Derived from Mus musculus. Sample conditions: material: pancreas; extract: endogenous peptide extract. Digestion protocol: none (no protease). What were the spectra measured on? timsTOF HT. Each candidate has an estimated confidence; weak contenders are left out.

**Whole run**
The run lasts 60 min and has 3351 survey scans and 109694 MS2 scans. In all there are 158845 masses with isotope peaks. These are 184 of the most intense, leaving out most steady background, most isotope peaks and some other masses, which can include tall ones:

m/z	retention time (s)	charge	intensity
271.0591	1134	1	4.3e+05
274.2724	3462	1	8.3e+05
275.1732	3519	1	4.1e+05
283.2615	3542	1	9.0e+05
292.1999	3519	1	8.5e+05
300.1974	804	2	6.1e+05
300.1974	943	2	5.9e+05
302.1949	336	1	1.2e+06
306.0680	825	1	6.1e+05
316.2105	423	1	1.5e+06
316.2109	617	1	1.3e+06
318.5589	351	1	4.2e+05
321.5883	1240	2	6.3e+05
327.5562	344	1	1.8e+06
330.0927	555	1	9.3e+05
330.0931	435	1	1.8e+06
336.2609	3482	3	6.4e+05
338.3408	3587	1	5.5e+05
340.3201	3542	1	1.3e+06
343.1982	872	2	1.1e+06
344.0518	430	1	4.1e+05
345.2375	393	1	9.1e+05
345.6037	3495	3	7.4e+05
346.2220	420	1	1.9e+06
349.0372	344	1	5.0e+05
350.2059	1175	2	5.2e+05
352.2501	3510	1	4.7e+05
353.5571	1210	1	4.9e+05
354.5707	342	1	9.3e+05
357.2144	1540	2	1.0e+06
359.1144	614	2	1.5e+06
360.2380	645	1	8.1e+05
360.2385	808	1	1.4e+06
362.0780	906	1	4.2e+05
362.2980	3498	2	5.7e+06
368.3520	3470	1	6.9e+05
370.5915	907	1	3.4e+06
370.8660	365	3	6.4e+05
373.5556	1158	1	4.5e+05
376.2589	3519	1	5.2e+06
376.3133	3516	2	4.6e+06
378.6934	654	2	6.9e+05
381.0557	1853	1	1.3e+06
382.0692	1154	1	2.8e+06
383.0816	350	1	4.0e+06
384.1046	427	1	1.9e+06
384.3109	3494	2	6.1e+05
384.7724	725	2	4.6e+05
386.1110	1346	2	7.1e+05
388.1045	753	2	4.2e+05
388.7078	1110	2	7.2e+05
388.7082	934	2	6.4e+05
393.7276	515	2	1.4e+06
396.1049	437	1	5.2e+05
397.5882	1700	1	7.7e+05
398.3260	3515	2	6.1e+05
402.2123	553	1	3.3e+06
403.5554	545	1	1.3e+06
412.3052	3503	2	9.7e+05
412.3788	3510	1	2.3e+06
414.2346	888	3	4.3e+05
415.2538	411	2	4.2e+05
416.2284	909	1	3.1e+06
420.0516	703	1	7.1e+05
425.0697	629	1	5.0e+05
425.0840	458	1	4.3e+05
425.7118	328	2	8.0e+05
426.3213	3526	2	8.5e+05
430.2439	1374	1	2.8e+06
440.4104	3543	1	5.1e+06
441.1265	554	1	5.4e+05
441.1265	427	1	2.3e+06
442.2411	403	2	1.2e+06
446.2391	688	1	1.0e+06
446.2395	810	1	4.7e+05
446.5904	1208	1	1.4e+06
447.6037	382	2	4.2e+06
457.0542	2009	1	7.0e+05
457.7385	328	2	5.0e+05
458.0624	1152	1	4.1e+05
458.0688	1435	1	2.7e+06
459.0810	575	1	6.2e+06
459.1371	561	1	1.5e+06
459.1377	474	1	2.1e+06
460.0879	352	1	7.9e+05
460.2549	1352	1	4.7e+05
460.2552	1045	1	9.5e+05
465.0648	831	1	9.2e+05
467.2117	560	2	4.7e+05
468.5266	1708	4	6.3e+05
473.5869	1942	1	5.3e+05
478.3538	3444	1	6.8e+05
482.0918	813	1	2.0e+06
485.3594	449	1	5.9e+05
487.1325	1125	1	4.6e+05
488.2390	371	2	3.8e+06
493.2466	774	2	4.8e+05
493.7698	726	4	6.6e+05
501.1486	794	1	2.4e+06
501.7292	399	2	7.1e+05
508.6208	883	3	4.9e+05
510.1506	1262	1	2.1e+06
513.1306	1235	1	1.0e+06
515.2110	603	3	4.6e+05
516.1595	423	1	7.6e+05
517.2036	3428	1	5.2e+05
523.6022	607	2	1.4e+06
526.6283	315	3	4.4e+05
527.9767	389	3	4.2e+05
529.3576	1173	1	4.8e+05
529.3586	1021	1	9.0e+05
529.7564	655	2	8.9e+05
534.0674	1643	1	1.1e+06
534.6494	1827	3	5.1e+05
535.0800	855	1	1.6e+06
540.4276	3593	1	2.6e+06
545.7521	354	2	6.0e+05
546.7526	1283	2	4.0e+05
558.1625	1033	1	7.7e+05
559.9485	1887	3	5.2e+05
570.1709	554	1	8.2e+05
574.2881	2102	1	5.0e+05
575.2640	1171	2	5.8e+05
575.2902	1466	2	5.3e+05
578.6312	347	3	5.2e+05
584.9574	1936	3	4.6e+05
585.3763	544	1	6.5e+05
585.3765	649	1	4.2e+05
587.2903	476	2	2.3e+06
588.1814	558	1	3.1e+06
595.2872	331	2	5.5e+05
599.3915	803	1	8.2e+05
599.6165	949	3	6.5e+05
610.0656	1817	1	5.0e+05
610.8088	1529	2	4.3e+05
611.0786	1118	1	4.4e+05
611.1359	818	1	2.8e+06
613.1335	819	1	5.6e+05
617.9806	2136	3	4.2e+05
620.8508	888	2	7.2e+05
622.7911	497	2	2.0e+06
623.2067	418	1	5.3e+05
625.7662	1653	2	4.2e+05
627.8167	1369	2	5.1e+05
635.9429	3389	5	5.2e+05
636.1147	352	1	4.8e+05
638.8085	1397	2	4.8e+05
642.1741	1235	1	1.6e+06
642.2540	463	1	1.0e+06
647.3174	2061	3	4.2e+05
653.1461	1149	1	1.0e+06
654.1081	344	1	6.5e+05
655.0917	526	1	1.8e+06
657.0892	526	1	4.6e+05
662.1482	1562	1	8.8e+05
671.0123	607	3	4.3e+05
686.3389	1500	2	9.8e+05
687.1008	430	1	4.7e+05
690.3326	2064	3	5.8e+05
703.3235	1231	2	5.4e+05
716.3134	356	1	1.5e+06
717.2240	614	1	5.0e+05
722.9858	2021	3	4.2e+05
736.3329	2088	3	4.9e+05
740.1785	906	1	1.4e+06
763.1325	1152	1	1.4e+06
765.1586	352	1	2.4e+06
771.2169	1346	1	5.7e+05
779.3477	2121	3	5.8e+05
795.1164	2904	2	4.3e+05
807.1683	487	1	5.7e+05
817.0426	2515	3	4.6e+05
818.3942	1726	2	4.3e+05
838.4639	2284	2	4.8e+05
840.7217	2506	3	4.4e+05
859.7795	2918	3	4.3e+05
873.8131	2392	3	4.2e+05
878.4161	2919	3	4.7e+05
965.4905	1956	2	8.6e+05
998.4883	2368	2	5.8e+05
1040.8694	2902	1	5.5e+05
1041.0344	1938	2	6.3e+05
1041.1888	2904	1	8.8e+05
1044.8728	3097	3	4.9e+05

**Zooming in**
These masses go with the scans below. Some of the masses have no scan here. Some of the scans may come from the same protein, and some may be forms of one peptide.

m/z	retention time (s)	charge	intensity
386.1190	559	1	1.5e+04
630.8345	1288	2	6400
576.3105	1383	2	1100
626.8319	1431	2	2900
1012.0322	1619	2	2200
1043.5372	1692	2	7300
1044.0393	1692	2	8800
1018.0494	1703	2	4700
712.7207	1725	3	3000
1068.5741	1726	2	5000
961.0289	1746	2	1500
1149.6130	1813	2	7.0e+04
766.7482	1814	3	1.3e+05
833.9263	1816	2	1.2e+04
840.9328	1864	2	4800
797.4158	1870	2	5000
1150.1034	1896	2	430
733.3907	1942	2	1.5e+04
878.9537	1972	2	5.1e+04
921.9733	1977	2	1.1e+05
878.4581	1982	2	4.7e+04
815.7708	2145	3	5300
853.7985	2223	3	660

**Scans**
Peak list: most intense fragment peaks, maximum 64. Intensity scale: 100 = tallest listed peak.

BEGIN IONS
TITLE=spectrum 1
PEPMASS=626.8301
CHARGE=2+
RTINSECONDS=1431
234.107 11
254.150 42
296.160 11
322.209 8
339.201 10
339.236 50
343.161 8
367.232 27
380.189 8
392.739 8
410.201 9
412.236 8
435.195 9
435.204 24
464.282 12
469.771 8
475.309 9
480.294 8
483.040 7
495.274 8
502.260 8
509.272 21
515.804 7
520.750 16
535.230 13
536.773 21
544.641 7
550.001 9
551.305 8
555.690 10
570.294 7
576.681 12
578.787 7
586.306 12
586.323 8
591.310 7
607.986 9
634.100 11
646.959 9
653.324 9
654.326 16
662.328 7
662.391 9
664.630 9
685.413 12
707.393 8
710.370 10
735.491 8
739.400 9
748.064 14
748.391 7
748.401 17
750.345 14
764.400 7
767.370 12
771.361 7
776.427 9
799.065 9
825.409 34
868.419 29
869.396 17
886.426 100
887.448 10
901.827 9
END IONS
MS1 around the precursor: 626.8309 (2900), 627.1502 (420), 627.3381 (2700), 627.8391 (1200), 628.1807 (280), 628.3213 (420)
Interpreted peaks: y2 at 234.107, y9 at 886.426, b3 at 254.150, b4 at 367.232, b5 at 464.282, b7 at 662.391, b8 at 776.427, y8-H2O at 771.361, y9-H2O at 868.419, y9-NH3 at 869.396, a4 at 339.236, PPT internal at 296.160, PPTN internal at 410.201, PPTNV internal at 509.272
Possible peptides:
- GPVLPPTNVGSNT (firm, 99%)

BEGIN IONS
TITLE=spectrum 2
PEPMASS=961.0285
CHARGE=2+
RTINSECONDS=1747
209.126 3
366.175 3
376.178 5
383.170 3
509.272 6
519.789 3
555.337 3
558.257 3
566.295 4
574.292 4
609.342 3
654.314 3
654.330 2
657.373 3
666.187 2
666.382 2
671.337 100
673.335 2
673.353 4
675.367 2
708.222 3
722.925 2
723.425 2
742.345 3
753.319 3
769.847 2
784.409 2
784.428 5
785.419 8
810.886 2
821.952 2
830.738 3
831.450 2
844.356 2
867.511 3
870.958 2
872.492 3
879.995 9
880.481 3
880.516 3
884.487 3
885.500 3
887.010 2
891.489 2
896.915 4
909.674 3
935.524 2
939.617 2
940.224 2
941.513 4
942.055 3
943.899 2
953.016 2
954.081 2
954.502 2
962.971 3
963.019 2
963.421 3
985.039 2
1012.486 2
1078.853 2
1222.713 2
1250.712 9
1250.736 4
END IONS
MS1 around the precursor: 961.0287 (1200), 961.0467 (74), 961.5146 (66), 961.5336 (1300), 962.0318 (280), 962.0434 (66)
Interpreted peaks: y4 at 376.178, y6 at 574.292, y7 at 671.337, y8 at 784.428, b6 at 657.373, b8 at 884.487, b9 at 941.513, b10²⁺ at 519.789, b12 at 1250.712, b14²⁺ at 722.925, b17²⁺ at 879.995, y7-NH3 at 654.314, b16-NH3²⁺ at 821.952, PPTNV internal at 509.272, PPTNVG internal at 566.295, b14²⁺ M+1 at 723.425
Possible peptides:
- LVRSSNNLGPVLPPTNVGS (firm, 99%)

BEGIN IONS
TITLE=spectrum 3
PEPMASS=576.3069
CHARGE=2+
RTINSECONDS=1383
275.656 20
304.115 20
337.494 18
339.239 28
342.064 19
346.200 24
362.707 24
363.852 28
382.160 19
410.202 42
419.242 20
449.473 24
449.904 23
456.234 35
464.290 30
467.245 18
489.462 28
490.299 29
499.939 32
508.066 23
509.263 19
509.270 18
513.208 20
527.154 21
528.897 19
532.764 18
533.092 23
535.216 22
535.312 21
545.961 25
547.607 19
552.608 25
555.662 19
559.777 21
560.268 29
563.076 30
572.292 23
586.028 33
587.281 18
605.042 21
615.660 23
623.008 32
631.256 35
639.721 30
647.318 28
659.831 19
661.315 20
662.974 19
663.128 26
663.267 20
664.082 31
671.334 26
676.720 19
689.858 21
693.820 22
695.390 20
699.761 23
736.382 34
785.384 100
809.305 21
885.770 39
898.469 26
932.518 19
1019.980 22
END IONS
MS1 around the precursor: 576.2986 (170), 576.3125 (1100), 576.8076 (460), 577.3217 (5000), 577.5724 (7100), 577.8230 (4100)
Interpreted peaks: y8 at 785.384, y9 at 898.469, b5 at 464.290, b10 at 932.518
Possible peptides:
- GPVLPPTNVGSN (good, 90%)

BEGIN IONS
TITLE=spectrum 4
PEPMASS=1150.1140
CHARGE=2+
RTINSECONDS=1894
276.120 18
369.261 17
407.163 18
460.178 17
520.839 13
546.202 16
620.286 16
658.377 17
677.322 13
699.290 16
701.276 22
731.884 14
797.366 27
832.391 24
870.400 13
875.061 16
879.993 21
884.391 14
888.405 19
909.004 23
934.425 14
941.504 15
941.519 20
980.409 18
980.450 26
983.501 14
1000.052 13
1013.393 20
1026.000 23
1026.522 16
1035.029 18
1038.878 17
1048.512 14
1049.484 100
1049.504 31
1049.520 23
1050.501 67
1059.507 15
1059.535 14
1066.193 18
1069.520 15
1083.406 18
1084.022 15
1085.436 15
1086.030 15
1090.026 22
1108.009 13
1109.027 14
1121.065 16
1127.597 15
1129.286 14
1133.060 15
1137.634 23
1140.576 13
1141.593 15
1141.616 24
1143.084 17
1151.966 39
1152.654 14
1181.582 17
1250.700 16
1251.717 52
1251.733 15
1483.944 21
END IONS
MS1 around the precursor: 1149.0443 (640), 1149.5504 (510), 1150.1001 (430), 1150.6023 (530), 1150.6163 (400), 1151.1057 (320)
Compared with scan 2, this peptide measures about 378.17 Da heavier. The peaks in common include scan 2's b9, b12 and b17²⁺. Moved by the same mass: that scan's y7 to 1049.484 (y10 here).
Interpreted peaks: y10 at 1049.484, b3 at 369.261, b9 at 941.519, b11 at 1137.634, b12 at 1250.700, b17²⁺ at 879.993, y9-H2O at 934.425, y20-H2O²⁺ at 1035.029, b20-H2O²⁺ at 1000.052, parent-NH3²⁺ at 1141.593
Possible peptides:
- LVRSSNNLGPVLPPTNVGSNTY (tentative, 60%)
- none of these (tentative, 40%)

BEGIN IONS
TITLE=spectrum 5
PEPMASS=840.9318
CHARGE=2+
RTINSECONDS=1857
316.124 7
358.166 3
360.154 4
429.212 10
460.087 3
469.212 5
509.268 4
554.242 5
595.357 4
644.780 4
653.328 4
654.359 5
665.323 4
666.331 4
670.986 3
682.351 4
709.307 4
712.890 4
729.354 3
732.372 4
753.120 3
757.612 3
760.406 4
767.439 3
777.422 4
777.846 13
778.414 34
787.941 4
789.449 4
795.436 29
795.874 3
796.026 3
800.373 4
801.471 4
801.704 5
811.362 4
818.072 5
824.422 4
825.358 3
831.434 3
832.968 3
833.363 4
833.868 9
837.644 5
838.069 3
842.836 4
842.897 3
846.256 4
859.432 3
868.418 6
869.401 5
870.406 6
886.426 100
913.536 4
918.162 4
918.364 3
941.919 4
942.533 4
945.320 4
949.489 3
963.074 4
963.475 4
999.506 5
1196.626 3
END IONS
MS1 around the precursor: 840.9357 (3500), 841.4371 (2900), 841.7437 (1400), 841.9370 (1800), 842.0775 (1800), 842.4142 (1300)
Against scan 1, the neutral mass is about 428.20 Da heavier. The peaks in common include scan 1's y9. Shifted by that mass: that scan's b3 to 682.351 (b7 here), b4 to 795.436 (b8 here).
Interpreted peaks: y9 at 886.426, y10 at 999.506, b3 at 316.124, b4 at 429.212, b7 at 682.351, b8 at 795.436, y4-H2O at 360.154, y9-H2O at 868.418, y9-NH3 at 869.401, b7-NH3 at 665.323, b8-H2O at 777.422, b8-NH3 at 778.414, a7 at 654.359, a8 at 767.439, PPTNV internal at 509.268, y9-NH3 M+1 at 870.406
Possible peptides:
- SNNLGPVLPPTNVGSNT (good, 90%)

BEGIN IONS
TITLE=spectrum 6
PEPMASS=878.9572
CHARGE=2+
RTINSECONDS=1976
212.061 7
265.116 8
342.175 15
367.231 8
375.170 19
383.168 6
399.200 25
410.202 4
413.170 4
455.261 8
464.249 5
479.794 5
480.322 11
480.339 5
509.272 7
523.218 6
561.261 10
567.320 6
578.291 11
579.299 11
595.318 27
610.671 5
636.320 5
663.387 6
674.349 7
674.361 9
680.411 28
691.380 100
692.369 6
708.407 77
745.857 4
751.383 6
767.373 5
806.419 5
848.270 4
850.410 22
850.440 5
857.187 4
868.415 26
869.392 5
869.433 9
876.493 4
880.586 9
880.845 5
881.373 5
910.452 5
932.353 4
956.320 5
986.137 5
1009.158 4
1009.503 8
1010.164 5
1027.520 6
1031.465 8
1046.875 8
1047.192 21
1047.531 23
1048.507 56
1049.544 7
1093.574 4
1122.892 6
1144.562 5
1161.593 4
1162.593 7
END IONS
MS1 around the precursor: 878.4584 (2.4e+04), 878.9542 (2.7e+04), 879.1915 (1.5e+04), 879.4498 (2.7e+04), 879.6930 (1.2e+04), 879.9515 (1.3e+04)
Interpreted peaks: y11 at 1162.593, b3 at 342.175, b4 at 399.200, b6 at 595.318, b7 at 708.407, y2-H2O at 265.116, y5-H2O at 523.218, y10-H2O at 1031.465, y11-H2O at 1144.562, b6-NH3 at 578.291, b7-NH3 at 691.380, a7 at 680.411, PPTN internal at 410.202, PPTNV internal at 509.272
Possible peptides:
- NNLGPVLPPTNVGSNTY (good, 90%)

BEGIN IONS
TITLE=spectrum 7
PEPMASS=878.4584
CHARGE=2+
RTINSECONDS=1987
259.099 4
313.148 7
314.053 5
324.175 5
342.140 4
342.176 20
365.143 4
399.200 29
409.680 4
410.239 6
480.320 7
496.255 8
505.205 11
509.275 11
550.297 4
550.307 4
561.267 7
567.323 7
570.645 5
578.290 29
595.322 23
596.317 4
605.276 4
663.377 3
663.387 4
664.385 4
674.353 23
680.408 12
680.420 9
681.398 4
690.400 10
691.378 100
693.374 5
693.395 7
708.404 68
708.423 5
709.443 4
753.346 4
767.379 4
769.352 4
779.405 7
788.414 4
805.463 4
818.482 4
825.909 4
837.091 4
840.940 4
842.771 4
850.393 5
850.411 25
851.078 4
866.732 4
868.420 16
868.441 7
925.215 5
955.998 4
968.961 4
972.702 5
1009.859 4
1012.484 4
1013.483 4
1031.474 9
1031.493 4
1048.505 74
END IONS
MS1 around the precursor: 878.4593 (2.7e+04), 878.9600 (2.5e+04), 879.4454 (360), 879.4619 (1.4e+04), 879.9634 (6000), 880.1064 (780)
Compared with scan 6, the neutral mass is about 1.00 Da lighter. Recurring here: that scan's b3, b4, b6 and b7.
Interpreted peaks: y7 at 753.346, y10 at 1048.505, b3 at 342.176, b4 at 399.200, b5 at 496.255, b6 at 595.322, b7 at 708.404, b8 at 805.463, y10-NH3 at 1031.474, b6-NH3 at 578.290, b7-H2O at 690.400, b7-NH3 at 691.378, a6 at 567.323, a7 at 680.408, PPTNV internal at 509.275
Possible peptides:
- NNLGPVLPPTNVGSNTY-[-0.9840] (good, 90%)

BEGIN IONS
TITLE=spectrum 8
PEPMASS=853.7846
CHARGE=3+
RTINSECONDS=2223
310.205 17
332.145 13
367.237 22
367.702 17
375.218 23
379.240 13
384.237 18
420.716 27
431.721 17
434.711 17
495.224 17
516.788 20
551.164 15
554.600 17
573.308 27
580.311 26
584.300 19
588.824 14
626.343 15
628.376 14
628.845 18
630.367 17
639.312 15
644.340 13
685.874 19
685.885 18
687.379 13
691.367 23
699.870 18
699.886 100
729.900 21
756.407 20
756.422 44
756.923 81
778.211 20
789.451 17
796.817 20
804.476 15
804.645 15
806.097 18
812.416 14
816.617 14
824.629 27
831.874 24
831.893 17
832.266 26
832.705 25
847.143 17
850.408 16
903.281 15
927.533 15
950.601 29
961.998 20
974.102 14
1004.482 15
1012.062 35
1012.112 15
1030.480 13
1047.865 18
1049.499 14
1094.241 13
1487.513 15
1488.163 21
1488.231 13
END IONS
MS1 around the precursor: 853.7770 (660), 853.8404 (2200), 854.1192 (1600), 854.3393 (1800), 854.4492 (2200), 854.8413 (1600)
Interpreted peaks: y6 at 639.312, b5 at 630.367, b10²⁺ at 573.308, b14²⁺ at 756.422, b13-NH3²⁺ at 691.367
Possible peptides:
- NFLVRSSNNLGPVLPPTNVGSNTY-[-0.9840] (tentative, 60%)
- none of these (tentative, 40%)

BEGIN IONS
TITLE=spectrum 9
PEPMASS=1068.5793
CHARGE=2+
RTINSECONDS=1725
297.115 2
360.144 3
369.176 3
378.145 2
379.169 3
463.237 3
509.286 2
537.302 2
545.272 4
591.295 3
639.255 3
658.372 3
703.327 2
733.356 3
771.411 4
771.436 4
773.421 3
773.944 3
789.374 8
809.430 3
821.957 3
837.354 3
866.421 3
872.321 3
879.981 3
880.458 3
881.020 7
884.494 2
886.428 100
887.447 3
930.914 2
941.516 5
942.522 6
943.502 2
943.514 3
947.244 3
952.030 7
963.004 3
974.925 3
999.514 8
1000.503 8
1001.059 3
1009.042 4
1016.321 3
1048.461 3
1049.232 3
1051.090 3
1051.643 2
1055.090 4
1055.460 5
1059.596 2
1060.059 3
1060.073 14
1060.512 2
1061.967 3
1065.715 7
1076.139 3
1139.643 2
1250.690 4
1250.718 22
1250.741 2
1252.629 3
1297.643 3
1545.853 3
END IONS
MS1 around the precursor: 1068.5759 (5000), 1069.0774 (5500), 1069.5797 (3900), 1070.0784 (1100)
Compared with scan 2, this peptide measures about 215.10 Da heavier. The peaks in common include scan 2's b8, b9 and b12. Moved by the same mass: scan 2's y7 to 886.428 (y9 here), y8 to 999.514 (y10 here).
Interpreted peaks: y8 at 789.374, y9 at 886.428, y10 at 999.514, b7 at 771.411, b8 at 884.494, b9 at 941.516, b12 at 1250.718, b15 at 1545.853, b19²⁺ at 952.030, b20²⁺ at 1009.042, b16-NH3²⁺ at 821.957, b19-NH3²⁺ at 943.514, parent-NH3²⁺ at 1060.059, b9 M+1 at 942.522
Possible peptides:
- LVRSSNNLGPVLPPTNVGSNT (firm, 99%)

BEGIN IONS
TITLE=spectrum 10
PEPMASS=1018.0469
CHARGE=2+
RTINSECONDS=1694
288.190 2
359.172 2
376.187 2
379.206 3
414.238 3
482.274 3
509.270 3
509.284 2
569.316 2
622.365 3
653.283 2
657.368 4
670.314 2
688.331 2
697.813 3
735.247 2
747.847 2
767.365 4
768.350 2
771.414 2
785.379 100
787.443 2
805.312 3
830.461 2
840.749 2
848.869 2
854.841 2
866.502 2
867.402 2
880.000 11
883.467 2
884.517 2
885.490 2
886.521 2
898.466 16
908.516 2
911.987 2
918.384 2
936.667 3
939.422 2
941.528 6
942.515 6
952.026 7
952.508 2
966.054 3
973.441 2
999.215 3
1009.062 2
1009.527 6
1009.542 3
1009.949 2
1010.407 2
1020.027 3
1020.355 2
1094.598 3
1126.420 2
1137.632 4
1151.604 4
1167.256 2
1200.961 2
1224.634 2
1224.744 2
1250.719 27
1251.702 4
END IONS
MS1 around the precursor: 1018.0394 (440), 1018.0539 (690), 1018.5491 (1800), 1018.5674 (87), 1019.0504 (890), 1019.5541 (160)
Relative to scan 9, this peptide measures about 101.06 Da lighter. The peaks in common include scan 9's b7, b9, b12 and b19²⁺. Moved by the same mass: that scan's y9 to 785.379 (y8 here), y10 to 898.466 (y9 here).
Interpreted peaks: y4 at 376.187, y7 at 688.331, y8 at 785.379, y9 at 898.466, y11 at 1094.598, y12 at 1151.604, y18²⁺ at 911.987, b6 at 657.368, b7 at 771.414, b9 at 941.528, b11 at 1137.632, b11²⁺ at 569.316, b12 at 1250.719, b16²⁺ at 830.461, b17²⁺ at 880.000, b18²⁺ at 908.516, b19²⁺ at 952.026, y7-H2O at 670.314, y8-H2O at 767.365, y8-NH3 at 768.350, y19-H2O²⁺ at 952.508, b8-H2O at 866.502, parent-H2O²⁺ at 1009.062, parent-NH3²⁺ at 1009.542, PPTNV internal at 509.270
Possible peptides:
- LVRSSNNLGPVLPPTNVGSN (firm, 99%)

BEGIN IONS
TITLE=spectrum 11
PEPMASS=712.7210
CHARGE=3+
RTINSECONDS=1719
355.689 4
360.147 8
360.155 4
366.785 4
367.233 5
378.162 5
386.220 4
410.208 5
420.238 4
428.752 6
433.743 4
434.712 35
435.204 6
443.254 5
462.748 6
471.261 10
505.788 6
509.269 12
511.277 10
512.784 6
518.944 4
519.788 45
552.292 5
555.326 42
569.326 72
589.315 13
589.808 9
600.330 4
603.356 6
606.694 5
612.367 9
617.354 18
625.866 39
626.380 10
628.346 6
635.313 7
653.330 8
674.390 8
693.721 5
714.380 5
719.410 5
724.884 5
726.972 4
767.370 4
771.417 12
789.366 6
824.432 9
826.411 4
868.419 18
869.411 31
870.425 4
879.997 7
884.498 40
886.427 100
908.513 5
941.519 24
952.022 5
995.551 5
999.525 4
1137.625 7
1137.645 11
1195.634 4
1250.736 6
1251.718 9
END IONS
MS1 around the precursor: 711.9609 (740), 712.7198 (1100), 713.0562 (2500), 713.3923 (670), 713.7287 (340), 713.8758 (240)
Same neutral mass as scan 9, in a different charge state and at about the same time. Recurring here: that scan's b7, b8, b9, b12, b19²⁺, y8, y9 and y10.
Interpreted peaks: y4 at 378.162, y8 at 789.366, y9 at 886.427, y10 at 999.525, y12 at 1195.634, b7 at 771.417, b8 at 884.498, b9 at 941.519, b9²⁺ at 471.261, b10²⁺ at 519.788, b11 at 1137.645, b11²⁺ at 569.326, b12 at 1250.736, b12²⁺ at 625.866, b13²⁺ at 674.390, b17²⁺ at 879.997, b18²⁺ at 908.513, b19²⁺ at 952.022, y4-H2O at 360.147, y9-H2O at 868.419, y9-NH3 at 869.411, b8-H2O²⁺ at 433.743, b9-NH3²⁺ at 462.748, b10-NH3²⁺ at 511.277, b12-NH3²⁺ at 617.354, LGPV internal at 367.233, PPTNV internal at 509.269
Possible peptides:
- LVRSSNNLGPVLPPTNVGSNT (firm, 99%)

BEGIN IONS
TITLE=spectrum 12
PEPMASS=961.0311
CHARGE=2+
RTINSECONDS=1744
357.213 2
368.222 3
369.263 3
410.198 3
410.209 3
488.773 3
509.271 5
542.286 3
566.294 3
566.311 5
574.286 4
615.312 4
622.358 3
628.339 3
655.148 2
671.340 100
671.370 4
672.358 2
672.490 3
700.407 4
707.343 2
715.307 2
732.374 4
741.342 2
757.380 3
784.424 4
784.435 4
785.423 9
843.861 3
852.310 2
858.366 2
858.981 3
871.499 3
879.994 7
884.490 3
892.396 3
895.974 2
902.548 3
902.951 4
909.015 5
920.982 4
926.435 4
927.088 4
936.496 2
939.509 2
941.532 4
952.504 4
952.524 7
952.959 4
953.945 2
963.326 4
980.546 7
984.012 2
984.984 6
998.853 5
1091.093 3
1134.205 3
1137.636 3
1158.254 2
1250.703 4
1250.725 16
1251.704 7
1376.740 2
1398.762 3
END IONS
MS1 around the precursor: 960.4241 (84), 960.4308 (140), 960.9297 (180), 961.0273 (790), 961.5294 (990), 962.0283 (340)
The same precursor as scan 2 and at about the same time. Shared peaks include that scan's b8, b9, b12, b17²⁺, y6, y7 and y8.
Interpreted peaks: y6 at 574.286, y7 at 671.340, y8 at 784.424, y10 at 980.546, b3 at 369.263, b8 at 884.490, b9 at 941.532, b11 at 1137.636, b12 at 1250.725, b17²⁺ at 879.994, y18-NH3²⁺ at 895.974, b17-NH3²⁺ at 871.499, parent-NH3²⁺ at 952.524, PPTNV internal at 509.271, PPTNVG internal at 566.294
Possible peptides:
- LVRSSNNLGPVLPPTNVGS (good, 90%)

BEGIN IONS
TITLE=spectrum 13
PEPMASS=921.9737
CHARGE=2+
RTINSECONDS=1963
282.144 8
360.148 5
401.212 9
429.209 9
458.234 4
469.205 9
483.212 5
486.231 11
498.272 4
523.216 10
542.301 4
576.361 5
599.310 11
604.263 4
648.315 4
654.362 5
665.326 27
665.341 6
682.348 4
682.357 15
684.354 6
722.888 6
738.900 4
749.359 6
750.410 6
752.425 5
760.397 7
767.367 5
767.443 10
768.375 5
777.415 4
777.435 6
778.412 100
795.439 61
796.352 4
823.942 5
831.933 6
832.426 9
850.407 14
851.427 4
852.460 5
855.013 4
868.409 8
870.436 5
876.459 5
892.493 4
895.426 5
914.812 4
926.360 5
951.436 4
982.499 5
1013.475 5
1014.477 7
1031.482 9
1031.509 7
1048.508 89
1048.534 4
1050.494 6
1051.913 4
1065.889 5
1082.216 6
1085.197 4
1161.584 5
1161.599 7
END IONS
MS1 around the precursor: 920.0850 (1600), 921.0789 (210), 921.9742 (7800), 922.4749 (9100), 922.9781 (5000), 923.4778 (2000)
Relative to scan 7, this peptide measures about 87.03 Da heavier. Shared peaks include that scan's y10. Moved by the same mass: that scan's b3 to 429.209 (b4 here), b4 to 486.231 (b5 here), b6 to 682.348 (b7 here), b7 to 795.439 (b8 here), b8 to 892.493 (b9 here).
Interpreted peaks: y2 at 282.144, y4 at 483.212, y9 at 951.436, y10 at 1048.508, y11 at 1161.584, b4 at 429.209, b5 at 486.231, b7 at 682.348, b8 at 795.439, b9 at 892.493, y5-NH3 at 523.216, y10-NH3 at 1031.482, b5-NH3 at 469.205, b7-NH3 at 665.326, b8-H2O at 777.435, b8-NH3 at 778.412, a4 at 401.212, a5 at 458.234, a8 at 767.443, GSNT internal at 360.148
Possible peptides:
- SNNLGPVLPPTNVGSNTY-[-0.9840] (good, 90%)

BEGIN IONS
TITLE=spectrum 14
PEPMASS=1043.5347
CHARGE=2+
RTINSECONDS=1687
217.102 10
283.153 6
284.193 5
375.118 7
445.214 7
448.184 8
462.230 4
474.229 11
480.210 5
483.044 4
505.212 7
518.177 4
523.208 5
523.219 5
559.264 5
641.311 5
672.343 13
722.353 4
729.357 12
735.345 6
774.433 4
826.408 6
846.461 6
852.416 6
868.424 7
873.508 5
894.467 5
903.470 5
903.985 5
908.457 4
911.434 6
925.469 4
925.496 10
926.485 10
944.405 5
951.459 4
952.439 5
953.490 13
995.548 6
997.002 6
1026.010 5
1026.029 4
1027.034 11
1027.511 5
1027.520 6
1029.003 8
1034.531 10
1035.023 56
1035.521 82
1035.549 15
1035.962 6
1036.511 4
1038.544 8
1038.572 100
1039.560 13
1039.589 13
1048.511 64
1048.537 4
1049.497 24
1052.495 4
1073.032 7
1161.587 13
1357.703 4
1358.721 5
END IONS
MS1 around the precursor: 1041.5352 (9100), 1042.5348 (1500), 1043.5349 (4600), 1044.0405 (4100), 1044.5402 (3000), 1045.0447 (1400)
Relative to scan 13, the neutral mass is about 243.12 Da heavier. Shared peaks include that scan's y10 and y11. Moved by the same mass: scan 13's b4 to 672.343 (b6 here), b5 to 729.357 (b7 here), b8 to 1038.572 (b10 here).
Interpreted peaks: y9 at 951.459, y10 at 1048.511, y11 at 1161.587, y13 at 1357.703, b4 at 445.214, b5 at 559.264, b6 at 672.343, b7 at 729.357, b8 at 826.408, b9 at 925.496, b10 at 1038.572, b19²⁺ at 953.490, y5-NH3 at 523.219, y7-H2O at 735.345, b9-NH3 at 908.457, b18-NH3²⁺ at 894.467, parent-H2O²⁺ at 1034.531, parent-NH3²⁺ at 1035.023, parent-NH3²⁺ M+1 at 1035.521
Possible peptides:
- RSSNNLGPVLPPTNVGSNTY-[-0.9840] (good, 90%)

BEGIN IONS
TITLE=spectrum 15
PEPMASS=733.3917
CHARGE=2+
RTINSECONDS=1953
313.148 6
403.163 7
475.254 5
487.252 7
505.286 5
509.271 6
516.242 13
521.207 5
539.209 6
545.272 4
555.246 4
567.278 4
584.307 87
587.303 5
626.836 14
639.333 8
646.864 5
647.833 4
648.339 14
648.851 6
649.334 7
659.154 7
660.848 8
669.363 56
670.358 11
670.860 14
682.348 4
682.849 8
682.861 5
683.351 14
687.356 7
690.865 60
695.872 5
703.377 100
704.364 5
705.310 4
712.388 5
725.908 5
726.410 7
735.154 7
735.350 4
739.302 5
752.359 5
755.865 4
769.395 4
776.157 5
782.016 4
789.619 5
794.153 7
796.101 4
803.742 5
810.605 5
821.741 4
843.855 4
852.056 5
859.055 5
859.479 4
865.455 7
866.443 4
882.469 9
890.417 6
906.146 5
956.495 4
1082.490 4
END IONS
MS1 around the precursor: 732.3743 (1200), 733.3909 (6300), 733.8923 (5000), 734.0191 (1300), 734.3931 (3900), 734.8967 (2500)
Interpreted peaks: y5 at 487.252, y6 at 584.307, b4 at 403.163, b5 at 516.242, b8 at 769.395, b9 at 882.469, y6-NH3 at 567.278, b6-H2O at 555.246, b8-NH3 at 752.359, b9-NH3 at 865.455, PPTNV internal at 509.271
Possible peptides:
- SSNNLGPVLPPTNVG (good, 90%)

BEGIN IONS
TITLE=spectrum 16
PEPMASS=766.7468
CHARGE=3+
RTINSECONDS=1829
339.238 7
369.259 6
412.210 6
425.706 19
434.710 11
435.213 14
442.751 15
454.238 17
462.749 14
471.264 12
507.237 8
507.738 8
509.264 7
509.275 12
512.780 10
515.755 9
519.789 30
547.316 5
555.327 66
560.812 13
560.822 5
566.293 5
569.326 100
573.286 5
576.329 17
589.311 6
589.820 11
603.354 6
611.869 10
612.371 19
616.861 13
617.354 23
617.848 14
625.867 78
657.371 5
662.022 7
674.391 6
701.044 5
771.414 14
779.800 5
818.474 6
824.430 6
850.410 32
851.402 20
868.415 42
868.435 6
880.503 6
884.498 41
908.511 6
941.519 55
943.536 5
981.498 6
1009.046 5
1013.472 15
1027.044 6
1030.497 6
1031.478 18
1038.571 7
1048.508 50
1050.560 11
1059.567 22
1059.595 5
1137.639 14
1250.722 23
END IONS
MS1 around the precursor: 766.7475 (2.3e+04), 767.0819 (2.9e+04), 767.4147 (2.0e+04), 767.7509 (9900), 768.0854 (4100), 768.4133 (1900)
Against scan 14, the neutral mass is about 212.16 Da heavier. Shared peaks include scan 14's y10. Shifted by that mass: scan 14's b4 to 657.371 (b6 here), b5 to 771.414 (b7 here), b6 to 884.498 (b8 here), b7 to 941.519 (b9 here), b8 to 1038.571 (b10 here).
Interpreted peaks: y10 at 1048.508, b3 at 369.259, b6 at 657.371, b7 at 771.414, b8 at 884.498, b8²⁺ at 442.751, b9 at 941.519, b9²⁺ at 471.264, b10 at 1038.571, b10²⁺ at 519.789, b11 at 1137.639, b11²⁺ at 569.326, b12 at 1250.722, b12²⁺ at 625.867, b13²⁺ at 674.391, b18²⁺ at 908.511, b20²⁺ at 1009.046, b21²⁺ at 1059.567, y10-H2O at 1030.497, y10-NH3 at 1031.478, b9-NH3²⁺ at 462.749, b11-NH3²⁺ at 560.812, b12-H2O²⁺ at 616.861, b12-NH3²⁺ at 617.354, b21-H2O²⁺ at 1050.560, PPTNV internal at 509.275, PPTNVG internal at 566.293
Possible peptides:
- LVRSSNNLGPVLPPTNVGSNTY-[-0.9840] (firm, 98%)

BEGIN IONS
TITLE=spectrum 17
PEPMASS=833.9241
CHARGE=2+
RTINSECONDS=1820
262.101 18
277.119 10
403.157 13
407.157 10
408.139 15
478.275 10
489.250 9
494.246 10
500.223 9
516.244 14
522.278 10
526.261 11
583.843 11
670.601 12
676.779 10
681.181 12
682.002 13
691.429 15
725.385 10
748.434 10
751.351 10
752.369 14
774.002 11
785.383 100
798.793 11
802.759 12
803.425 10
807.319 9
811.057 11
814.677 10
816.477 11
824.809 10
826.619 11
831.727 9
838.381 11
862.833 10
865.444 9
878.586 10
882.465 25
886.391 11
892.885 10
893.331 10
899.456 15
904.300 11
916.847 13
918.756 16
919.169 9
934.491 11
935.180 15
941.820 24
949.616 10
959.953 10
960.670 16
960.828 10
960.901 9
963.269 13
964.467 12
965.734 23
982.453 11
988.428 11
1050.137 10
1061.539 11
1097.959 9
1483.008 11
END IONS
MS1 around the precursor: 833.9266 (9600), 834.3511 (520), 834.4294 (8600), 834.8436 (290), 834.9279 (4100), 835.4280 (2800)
Compared with scan 15, this peptide measures about 201.06 Da heavier. The peaks in common include scan 15's b4, b5 and b9. Moved by the same mass: scan 15's y6 to 785.383 (y8 here).
Interpreted peaks: y3 at 277.119, y8 at 785.383, b4 at 403.157, b5 at 516.244, b9 at 882.465, b8-NH3 at 752.369, b9-NH3 at 865.444
Possible peptides:
- SSNNLGPVLPPTNVGSN (good, 90%)

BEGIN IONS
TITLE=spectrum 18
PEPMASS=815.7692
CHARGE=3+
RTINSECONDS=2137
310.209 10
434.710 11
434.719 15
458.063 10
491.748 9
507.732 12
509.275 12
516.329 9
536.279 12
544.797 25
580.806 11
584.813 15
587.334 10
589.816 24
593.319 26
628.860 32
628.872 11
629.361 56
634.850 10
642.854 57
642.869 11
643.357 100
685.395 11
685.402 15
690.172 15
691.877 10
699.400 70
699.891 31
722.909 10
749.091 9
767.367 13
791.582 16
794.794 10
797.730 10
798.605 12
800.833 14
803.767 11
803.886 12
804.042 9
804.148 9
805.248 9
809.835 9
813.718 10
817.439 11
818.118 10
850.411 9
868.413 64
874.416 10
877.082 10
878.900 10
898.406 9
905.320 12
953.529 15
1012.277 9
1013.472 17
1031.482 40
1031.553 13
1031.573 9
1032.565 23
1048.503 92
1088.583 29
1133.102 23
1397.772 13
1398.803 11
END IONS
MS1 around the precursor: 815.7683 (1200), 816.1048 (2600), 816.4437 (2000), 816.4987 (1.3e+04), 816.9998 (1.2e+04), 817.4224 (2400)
Relative to scan 16, the neutral mass is about 147.07 Da heavier. Recurring here: that scan's y10. Moved by the same mass, divided by the ion's charge: scan 16's b3 to 516.329 (b4 here), b8 to 1031.553 (b9 here), b9 to 1088.583 (b10 here), b9²⁺ to 544.797 (b10²⁺ here), b10²⁺ to 593.319 (b11²⁺ here).
Interpreted peaks: y10 at 1048.503, b4 at 516.329, b9 at 1031.553, b10 at 1088.583, b10²⁺ at 544.797, b11²⁺ at 593.319, b12²⁺ at 642.854, b13 at 1397.772, b13²⁺ at 699.400, b18²⁺ at 953.529, b22²⁺ at 1133.102, y10-NH3 at 1031.482, b10-NH3²⁺ at 536.279, b11-NH3²⁺ at 584.813, PPTNV internal at 509.275
Possible peptides:
- FLVRSSNNLGPVLPPTNVGSNTY-[-0.9840] (good, 90%)

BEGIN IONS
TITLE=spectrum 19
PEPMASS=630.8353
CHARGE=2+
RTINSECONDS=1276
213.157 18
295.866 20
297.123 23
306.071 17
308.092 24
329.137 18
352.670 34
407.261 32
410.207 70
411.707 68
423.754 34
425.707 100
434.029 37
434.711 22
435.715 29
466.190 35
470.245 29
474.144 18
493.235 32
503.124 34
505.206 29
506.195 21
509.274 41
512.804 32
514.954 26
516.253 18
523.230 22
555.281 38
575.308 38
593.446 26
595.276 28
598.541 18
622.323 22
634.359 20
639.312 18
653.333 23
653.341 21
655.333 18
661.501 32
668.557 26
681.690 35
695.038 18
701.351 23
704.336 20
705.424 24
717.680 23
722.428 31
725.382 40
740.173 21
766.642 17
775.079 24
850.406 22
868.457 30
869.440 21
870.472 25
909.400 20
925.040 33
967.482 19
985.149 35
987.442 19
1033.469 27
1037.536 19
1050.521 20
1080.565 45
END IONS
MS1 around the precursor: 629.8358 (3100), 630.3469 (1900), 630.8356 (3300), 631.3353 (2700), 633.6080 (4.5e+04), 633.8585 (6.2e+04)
Interpreted peaks: y6 at 639.312, b2 at 213.157, b4 at 407.261, b11 at 1080.565, y4-NH3 at 466.190, parent-NH3²⁺ at 622.323
Possible peptides:
- VLPPTNVGSNTY-[-0.9840] (speculative, 35%)
- none of these (fair, 65%)

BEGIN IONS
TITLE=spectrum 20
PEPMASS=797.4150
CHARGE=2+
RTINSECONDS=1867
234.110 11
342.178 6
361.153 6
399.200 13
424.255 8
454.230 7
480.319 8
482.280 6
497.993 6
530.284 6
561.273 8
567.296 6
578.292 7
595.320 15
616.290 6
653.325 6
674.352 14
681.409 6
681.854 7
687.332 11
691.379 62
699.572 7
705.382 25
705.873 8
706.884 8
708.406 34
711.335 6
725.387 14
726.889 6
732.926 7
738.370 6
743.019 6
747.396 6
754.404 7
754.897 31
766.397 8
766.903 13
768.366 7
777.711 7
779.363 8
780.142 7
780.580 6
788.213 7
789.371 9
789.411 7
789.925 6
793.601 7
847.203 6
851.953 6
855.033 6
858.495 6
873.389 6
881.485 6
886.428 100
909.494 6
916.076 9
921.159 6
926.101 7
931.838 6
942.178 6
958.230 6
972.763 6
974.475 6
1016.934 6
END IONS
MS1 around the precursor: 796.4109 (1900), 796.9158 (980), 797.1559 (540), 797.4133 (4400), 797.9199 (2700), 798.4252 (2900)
Against scan 5, this peptide measures about 87.03 Da lighter. The peaks in common include that scan's y9. Shifted by that mass: that scan's b4 to 342.178 (b3 here), b7 to 595.320 (b6 here), b8 to 708.406 (b7 here).
Interpreted peaks: y2 at 234.110, y8 at 789.371, y9 at 886.428, b3 at 342.178, b4 at 399.200, b6 at 595.320, b7 at 708.406, b6-NH3 at 578.292, b7-NH3 at 691.379
Possible peptides:
- NNLGPVLPPTNVGSNT (good, 90%)

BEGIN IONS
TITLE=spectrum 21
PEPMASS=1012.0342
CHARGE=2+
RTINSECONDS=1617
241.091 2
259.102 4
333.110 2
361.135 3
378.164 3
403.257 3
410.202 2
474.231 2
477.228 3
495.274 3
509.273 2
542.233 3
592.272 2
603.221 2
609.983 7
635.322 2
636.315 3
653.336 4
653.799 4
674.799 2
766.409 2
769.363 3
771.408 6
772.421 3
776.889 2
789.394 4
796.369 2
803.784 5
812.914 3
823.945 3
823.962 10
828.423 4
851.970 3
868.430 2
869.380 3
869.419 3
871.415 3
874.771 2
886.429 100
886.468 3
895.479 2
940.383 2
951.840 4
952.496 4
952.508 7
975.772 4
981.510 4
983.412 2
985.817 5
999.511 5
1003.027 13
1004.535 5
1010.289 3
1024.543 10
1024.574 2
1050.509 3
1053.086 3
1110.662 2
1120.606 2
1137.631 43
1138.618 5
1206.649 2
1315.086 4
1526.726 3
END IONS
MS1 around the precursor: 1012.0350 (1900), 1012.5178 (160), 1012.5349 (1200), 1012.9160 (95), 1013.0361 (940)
Relative to scan 11, this peptide measures about 113.09 Da lighter. The peaks in common include scan 11's y4, y9 and y10. Moved by the same mass, divided by the ion's charge: scan 11's b8 to 771.408 (b7 here), b9 to 828.423 (b8 here), b11 to 1024.543 (b10 here), b12 to 1137.631 (b11 here), b18²⁺ to 851.970 (b17²⁺ here).
Interpreted peaks: y4 at 378.164, y5 at 477.228, y9 at 886.429, y10 at 999.511, b7 at 771.408, b8 at 828.423, b10 at 1024.543, b11 at 1137.631, b17²⁺ at 851.970, b18²⁺ at 895.479, b19²⁺ at 952.508, y4-NH3 at 361.135, y9-H2O at 868.430, y10-H2O at 981.510, b11-NH3 at 1120.606, b18-H2O²⁺ at 886.468, parent-H2O²⁺ at 1003.027, GSN-H2O internal at 241.091, GSN internal at 259.102, PPTN internal at 410.202, PPTNV internal at 509.273
Possible peptides:
- VRSSNNLGPVLPPTNVGSNT (good, 90%)

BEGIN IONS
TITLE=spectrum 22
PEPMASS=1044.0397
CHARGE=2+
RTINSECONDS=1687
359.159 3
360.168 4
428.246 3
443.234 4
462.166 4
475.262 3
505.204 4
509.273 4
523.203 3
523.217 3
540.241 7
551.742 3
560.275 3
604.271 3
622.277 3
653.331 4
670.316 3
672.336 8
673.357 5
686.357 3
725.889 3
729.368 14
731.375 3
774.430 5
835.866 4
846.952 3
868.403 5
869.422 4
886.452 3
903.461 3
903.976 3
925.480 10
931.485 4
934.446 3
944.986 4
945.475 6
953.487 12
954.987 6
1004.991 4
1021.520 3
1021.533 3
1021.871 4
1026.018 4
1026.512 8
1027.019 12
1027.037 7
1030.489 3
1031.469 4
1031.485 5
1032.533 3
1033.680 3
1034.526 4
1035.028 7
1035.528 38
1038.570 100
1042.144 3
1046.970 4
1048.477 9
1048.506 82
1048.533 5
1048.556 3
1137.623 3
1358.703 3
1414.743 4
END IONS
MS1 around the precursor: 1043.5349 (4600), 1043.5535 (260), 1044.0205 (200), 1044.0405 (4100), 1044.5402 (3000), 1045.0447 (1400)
Against scan 14, the neutral mass is about 1.01 Da heavier. Recurring here: scan 14's b6, b7, b9, b10 and b19²⁺. Shifted by that mass: that scan's y13 to 1358.703.
Interpreted peaks: y13 at 1358.703, b6 at 672.336, b7 at 729.368, b9 at 925.480, b10 at 1038.570, b19²⁺ at 953.487, y5-H2O at 523.217, y6-H2O at 622.277, y10-H2O at 1031.485, b10-NH3 at 1021.533, b19-NH3²⁺ at 944.986, parent-H2O²⁺ at 1035.028, parent-NH3²⁺ at 1035.528, PPTNV internal at 509.273
Possible peptides:
- RSSNNLGPVLPPTNVGSNTY (good, 90%)

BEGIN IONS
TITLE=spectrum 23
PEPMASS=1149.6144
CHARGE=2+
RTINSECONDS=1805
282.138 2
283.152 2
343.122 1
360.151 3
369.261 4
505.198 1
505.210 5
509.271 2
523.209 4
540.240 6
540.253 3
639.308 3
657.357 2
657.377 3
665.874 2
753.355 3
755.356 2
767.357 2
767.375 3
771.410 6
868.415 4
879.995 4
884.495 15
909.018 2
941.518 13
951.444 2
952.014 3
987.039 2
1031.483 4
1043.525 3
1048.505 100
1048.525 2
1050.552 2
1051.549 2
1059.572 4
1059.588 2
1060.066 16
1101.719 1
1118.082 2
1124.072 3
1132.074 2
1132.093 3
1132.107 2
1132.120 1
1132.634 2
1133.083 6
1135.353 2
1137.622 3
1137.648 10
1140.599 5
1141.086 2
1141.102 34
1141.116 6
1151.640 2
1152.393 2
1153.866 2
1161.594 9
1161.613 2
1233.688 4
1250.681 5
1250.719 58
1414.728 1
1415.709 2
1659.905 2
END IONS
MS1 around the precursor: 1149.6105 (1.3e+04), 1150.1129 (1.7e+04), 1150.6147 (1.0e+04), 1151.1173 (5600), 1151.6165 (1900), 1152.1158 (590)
Same neutral mass as scan 16, in a different charge state and at about the same time. Recurring here: scan 16's b6, b7, b8, b9, b11, b12, b21²⁺ and y10.
Interpreted peaks: y5 at 540.240, y6 at 639.308, y7 at 753.355, y9 at 951.444, y10 at 1048.505, y11 at 1161.594, y14 at 1414.728, y20²⁺ at 1043.525, b3 at 369.261, b6 at 657.377, b7 at 771.410, b8 at 884.495, b9 at 941.518, b11 at 1137.648, b12 at 1250.719, b16 at 1659.905, b17²⁺ at 879.995, b19²⁺ at 952.014, b21²⁺ at 1059.572, y5-NH3 at 523.209, y10-NH3 at 1031.483, b12-NH3 at 1233.688, b13-NH3²⁺ at 665.874, b21-H2O²⁺ at 1050.552, parent-H2O²⁺ at 1140.599, parent-NH3²⁺ at 1141.102, GSNT internal at 360.151, PPTNV internal at 509.271
Possible peptides:
- LVRSSNNLGPVLPPTNVGSNTY-[-0.9840] (firm, 99%)

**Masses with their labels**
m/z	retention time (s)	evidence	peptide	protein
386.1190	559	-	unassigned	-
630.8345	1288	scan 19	VLPPTNVGSNTY-[-0.9840] (only a guess)	Iapp, if the peptide is right
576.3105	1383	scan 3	GPVLPPTNVGSN	Iapp
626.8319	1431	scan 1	GPVLPPTNVGSNT	Iapp
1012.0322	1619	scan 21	VRSSNNLGPVLPPTNVGSNT	Iapp
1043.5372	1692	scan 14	RSSNNLGPVLPPTNVGSNTY-[-0.9840]	Iapp
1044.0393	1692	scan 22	RSSNNLGPVLPPTNVGSNTY	Iapp
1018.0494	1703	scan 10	LVRSSNNLGPVLPPTNVGSN	Iapp
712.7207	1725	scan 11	LVRSSNNLGPVLPPTNVGSNT	Iapp
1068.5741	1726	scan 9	LVRSSNNLGPVLPPTNVGSNT	Iapp
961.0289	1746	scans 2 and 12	LVRSSNNLGPVLPPTNVGS	Iapp
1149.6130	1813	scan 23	LVRSSNNLGPVLPPTNVGSNTY-[-0.9840]	Iapp
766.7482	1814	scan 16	LVRSSNNLGPVLPPTNVGSNTY-[-0.9840]	Iapp
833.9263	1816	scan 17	SSNNLGPVLPPTNVGSN	Iapp
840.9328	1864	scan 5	SNNLGPVLPPTNVGSNT	Iapp
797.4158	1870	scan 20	NNLGPVLPPTNVGSNT	Iapp
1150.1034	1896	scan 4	LVRSSNNLGPVLPPTNVGSNTY (uncertain)	Iapp, if the peptide is right
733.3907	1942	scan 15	SSNNLGPVLPPTNVG	Iapp
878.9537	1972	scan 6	NNLGPVLPPTNVGSNTY	Iapp
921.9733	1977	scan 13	SNNLGPVLPPTNVGSNTY-[-0.9840]	Iapp
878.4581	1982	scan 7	NNLGPVLPPTNVGSNTY-[-0.9840]	Iapp
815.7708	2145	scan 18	FLVRSSNNLGPVLPPTNVGSNTY-[-0.9840]	Iapp
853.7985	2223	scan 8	NFLVRSSNNLGPVLPPTNVGSNTY-[-0.9840] (uncertain)	Iapp, if the peptide is right

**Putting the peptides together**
- Scans 1, 2, 3, 5, 6, 7, 9, 10, 11, 12, 13, 14, 15, 16, 17, 18, 20, 21, 22 and 23: 15 peptides of Islet amyloid polypeptide (Iapp, P12968). These scans cover residues 52-74 of its 93 residues. Scans 4, 8 and 19 may belong here too.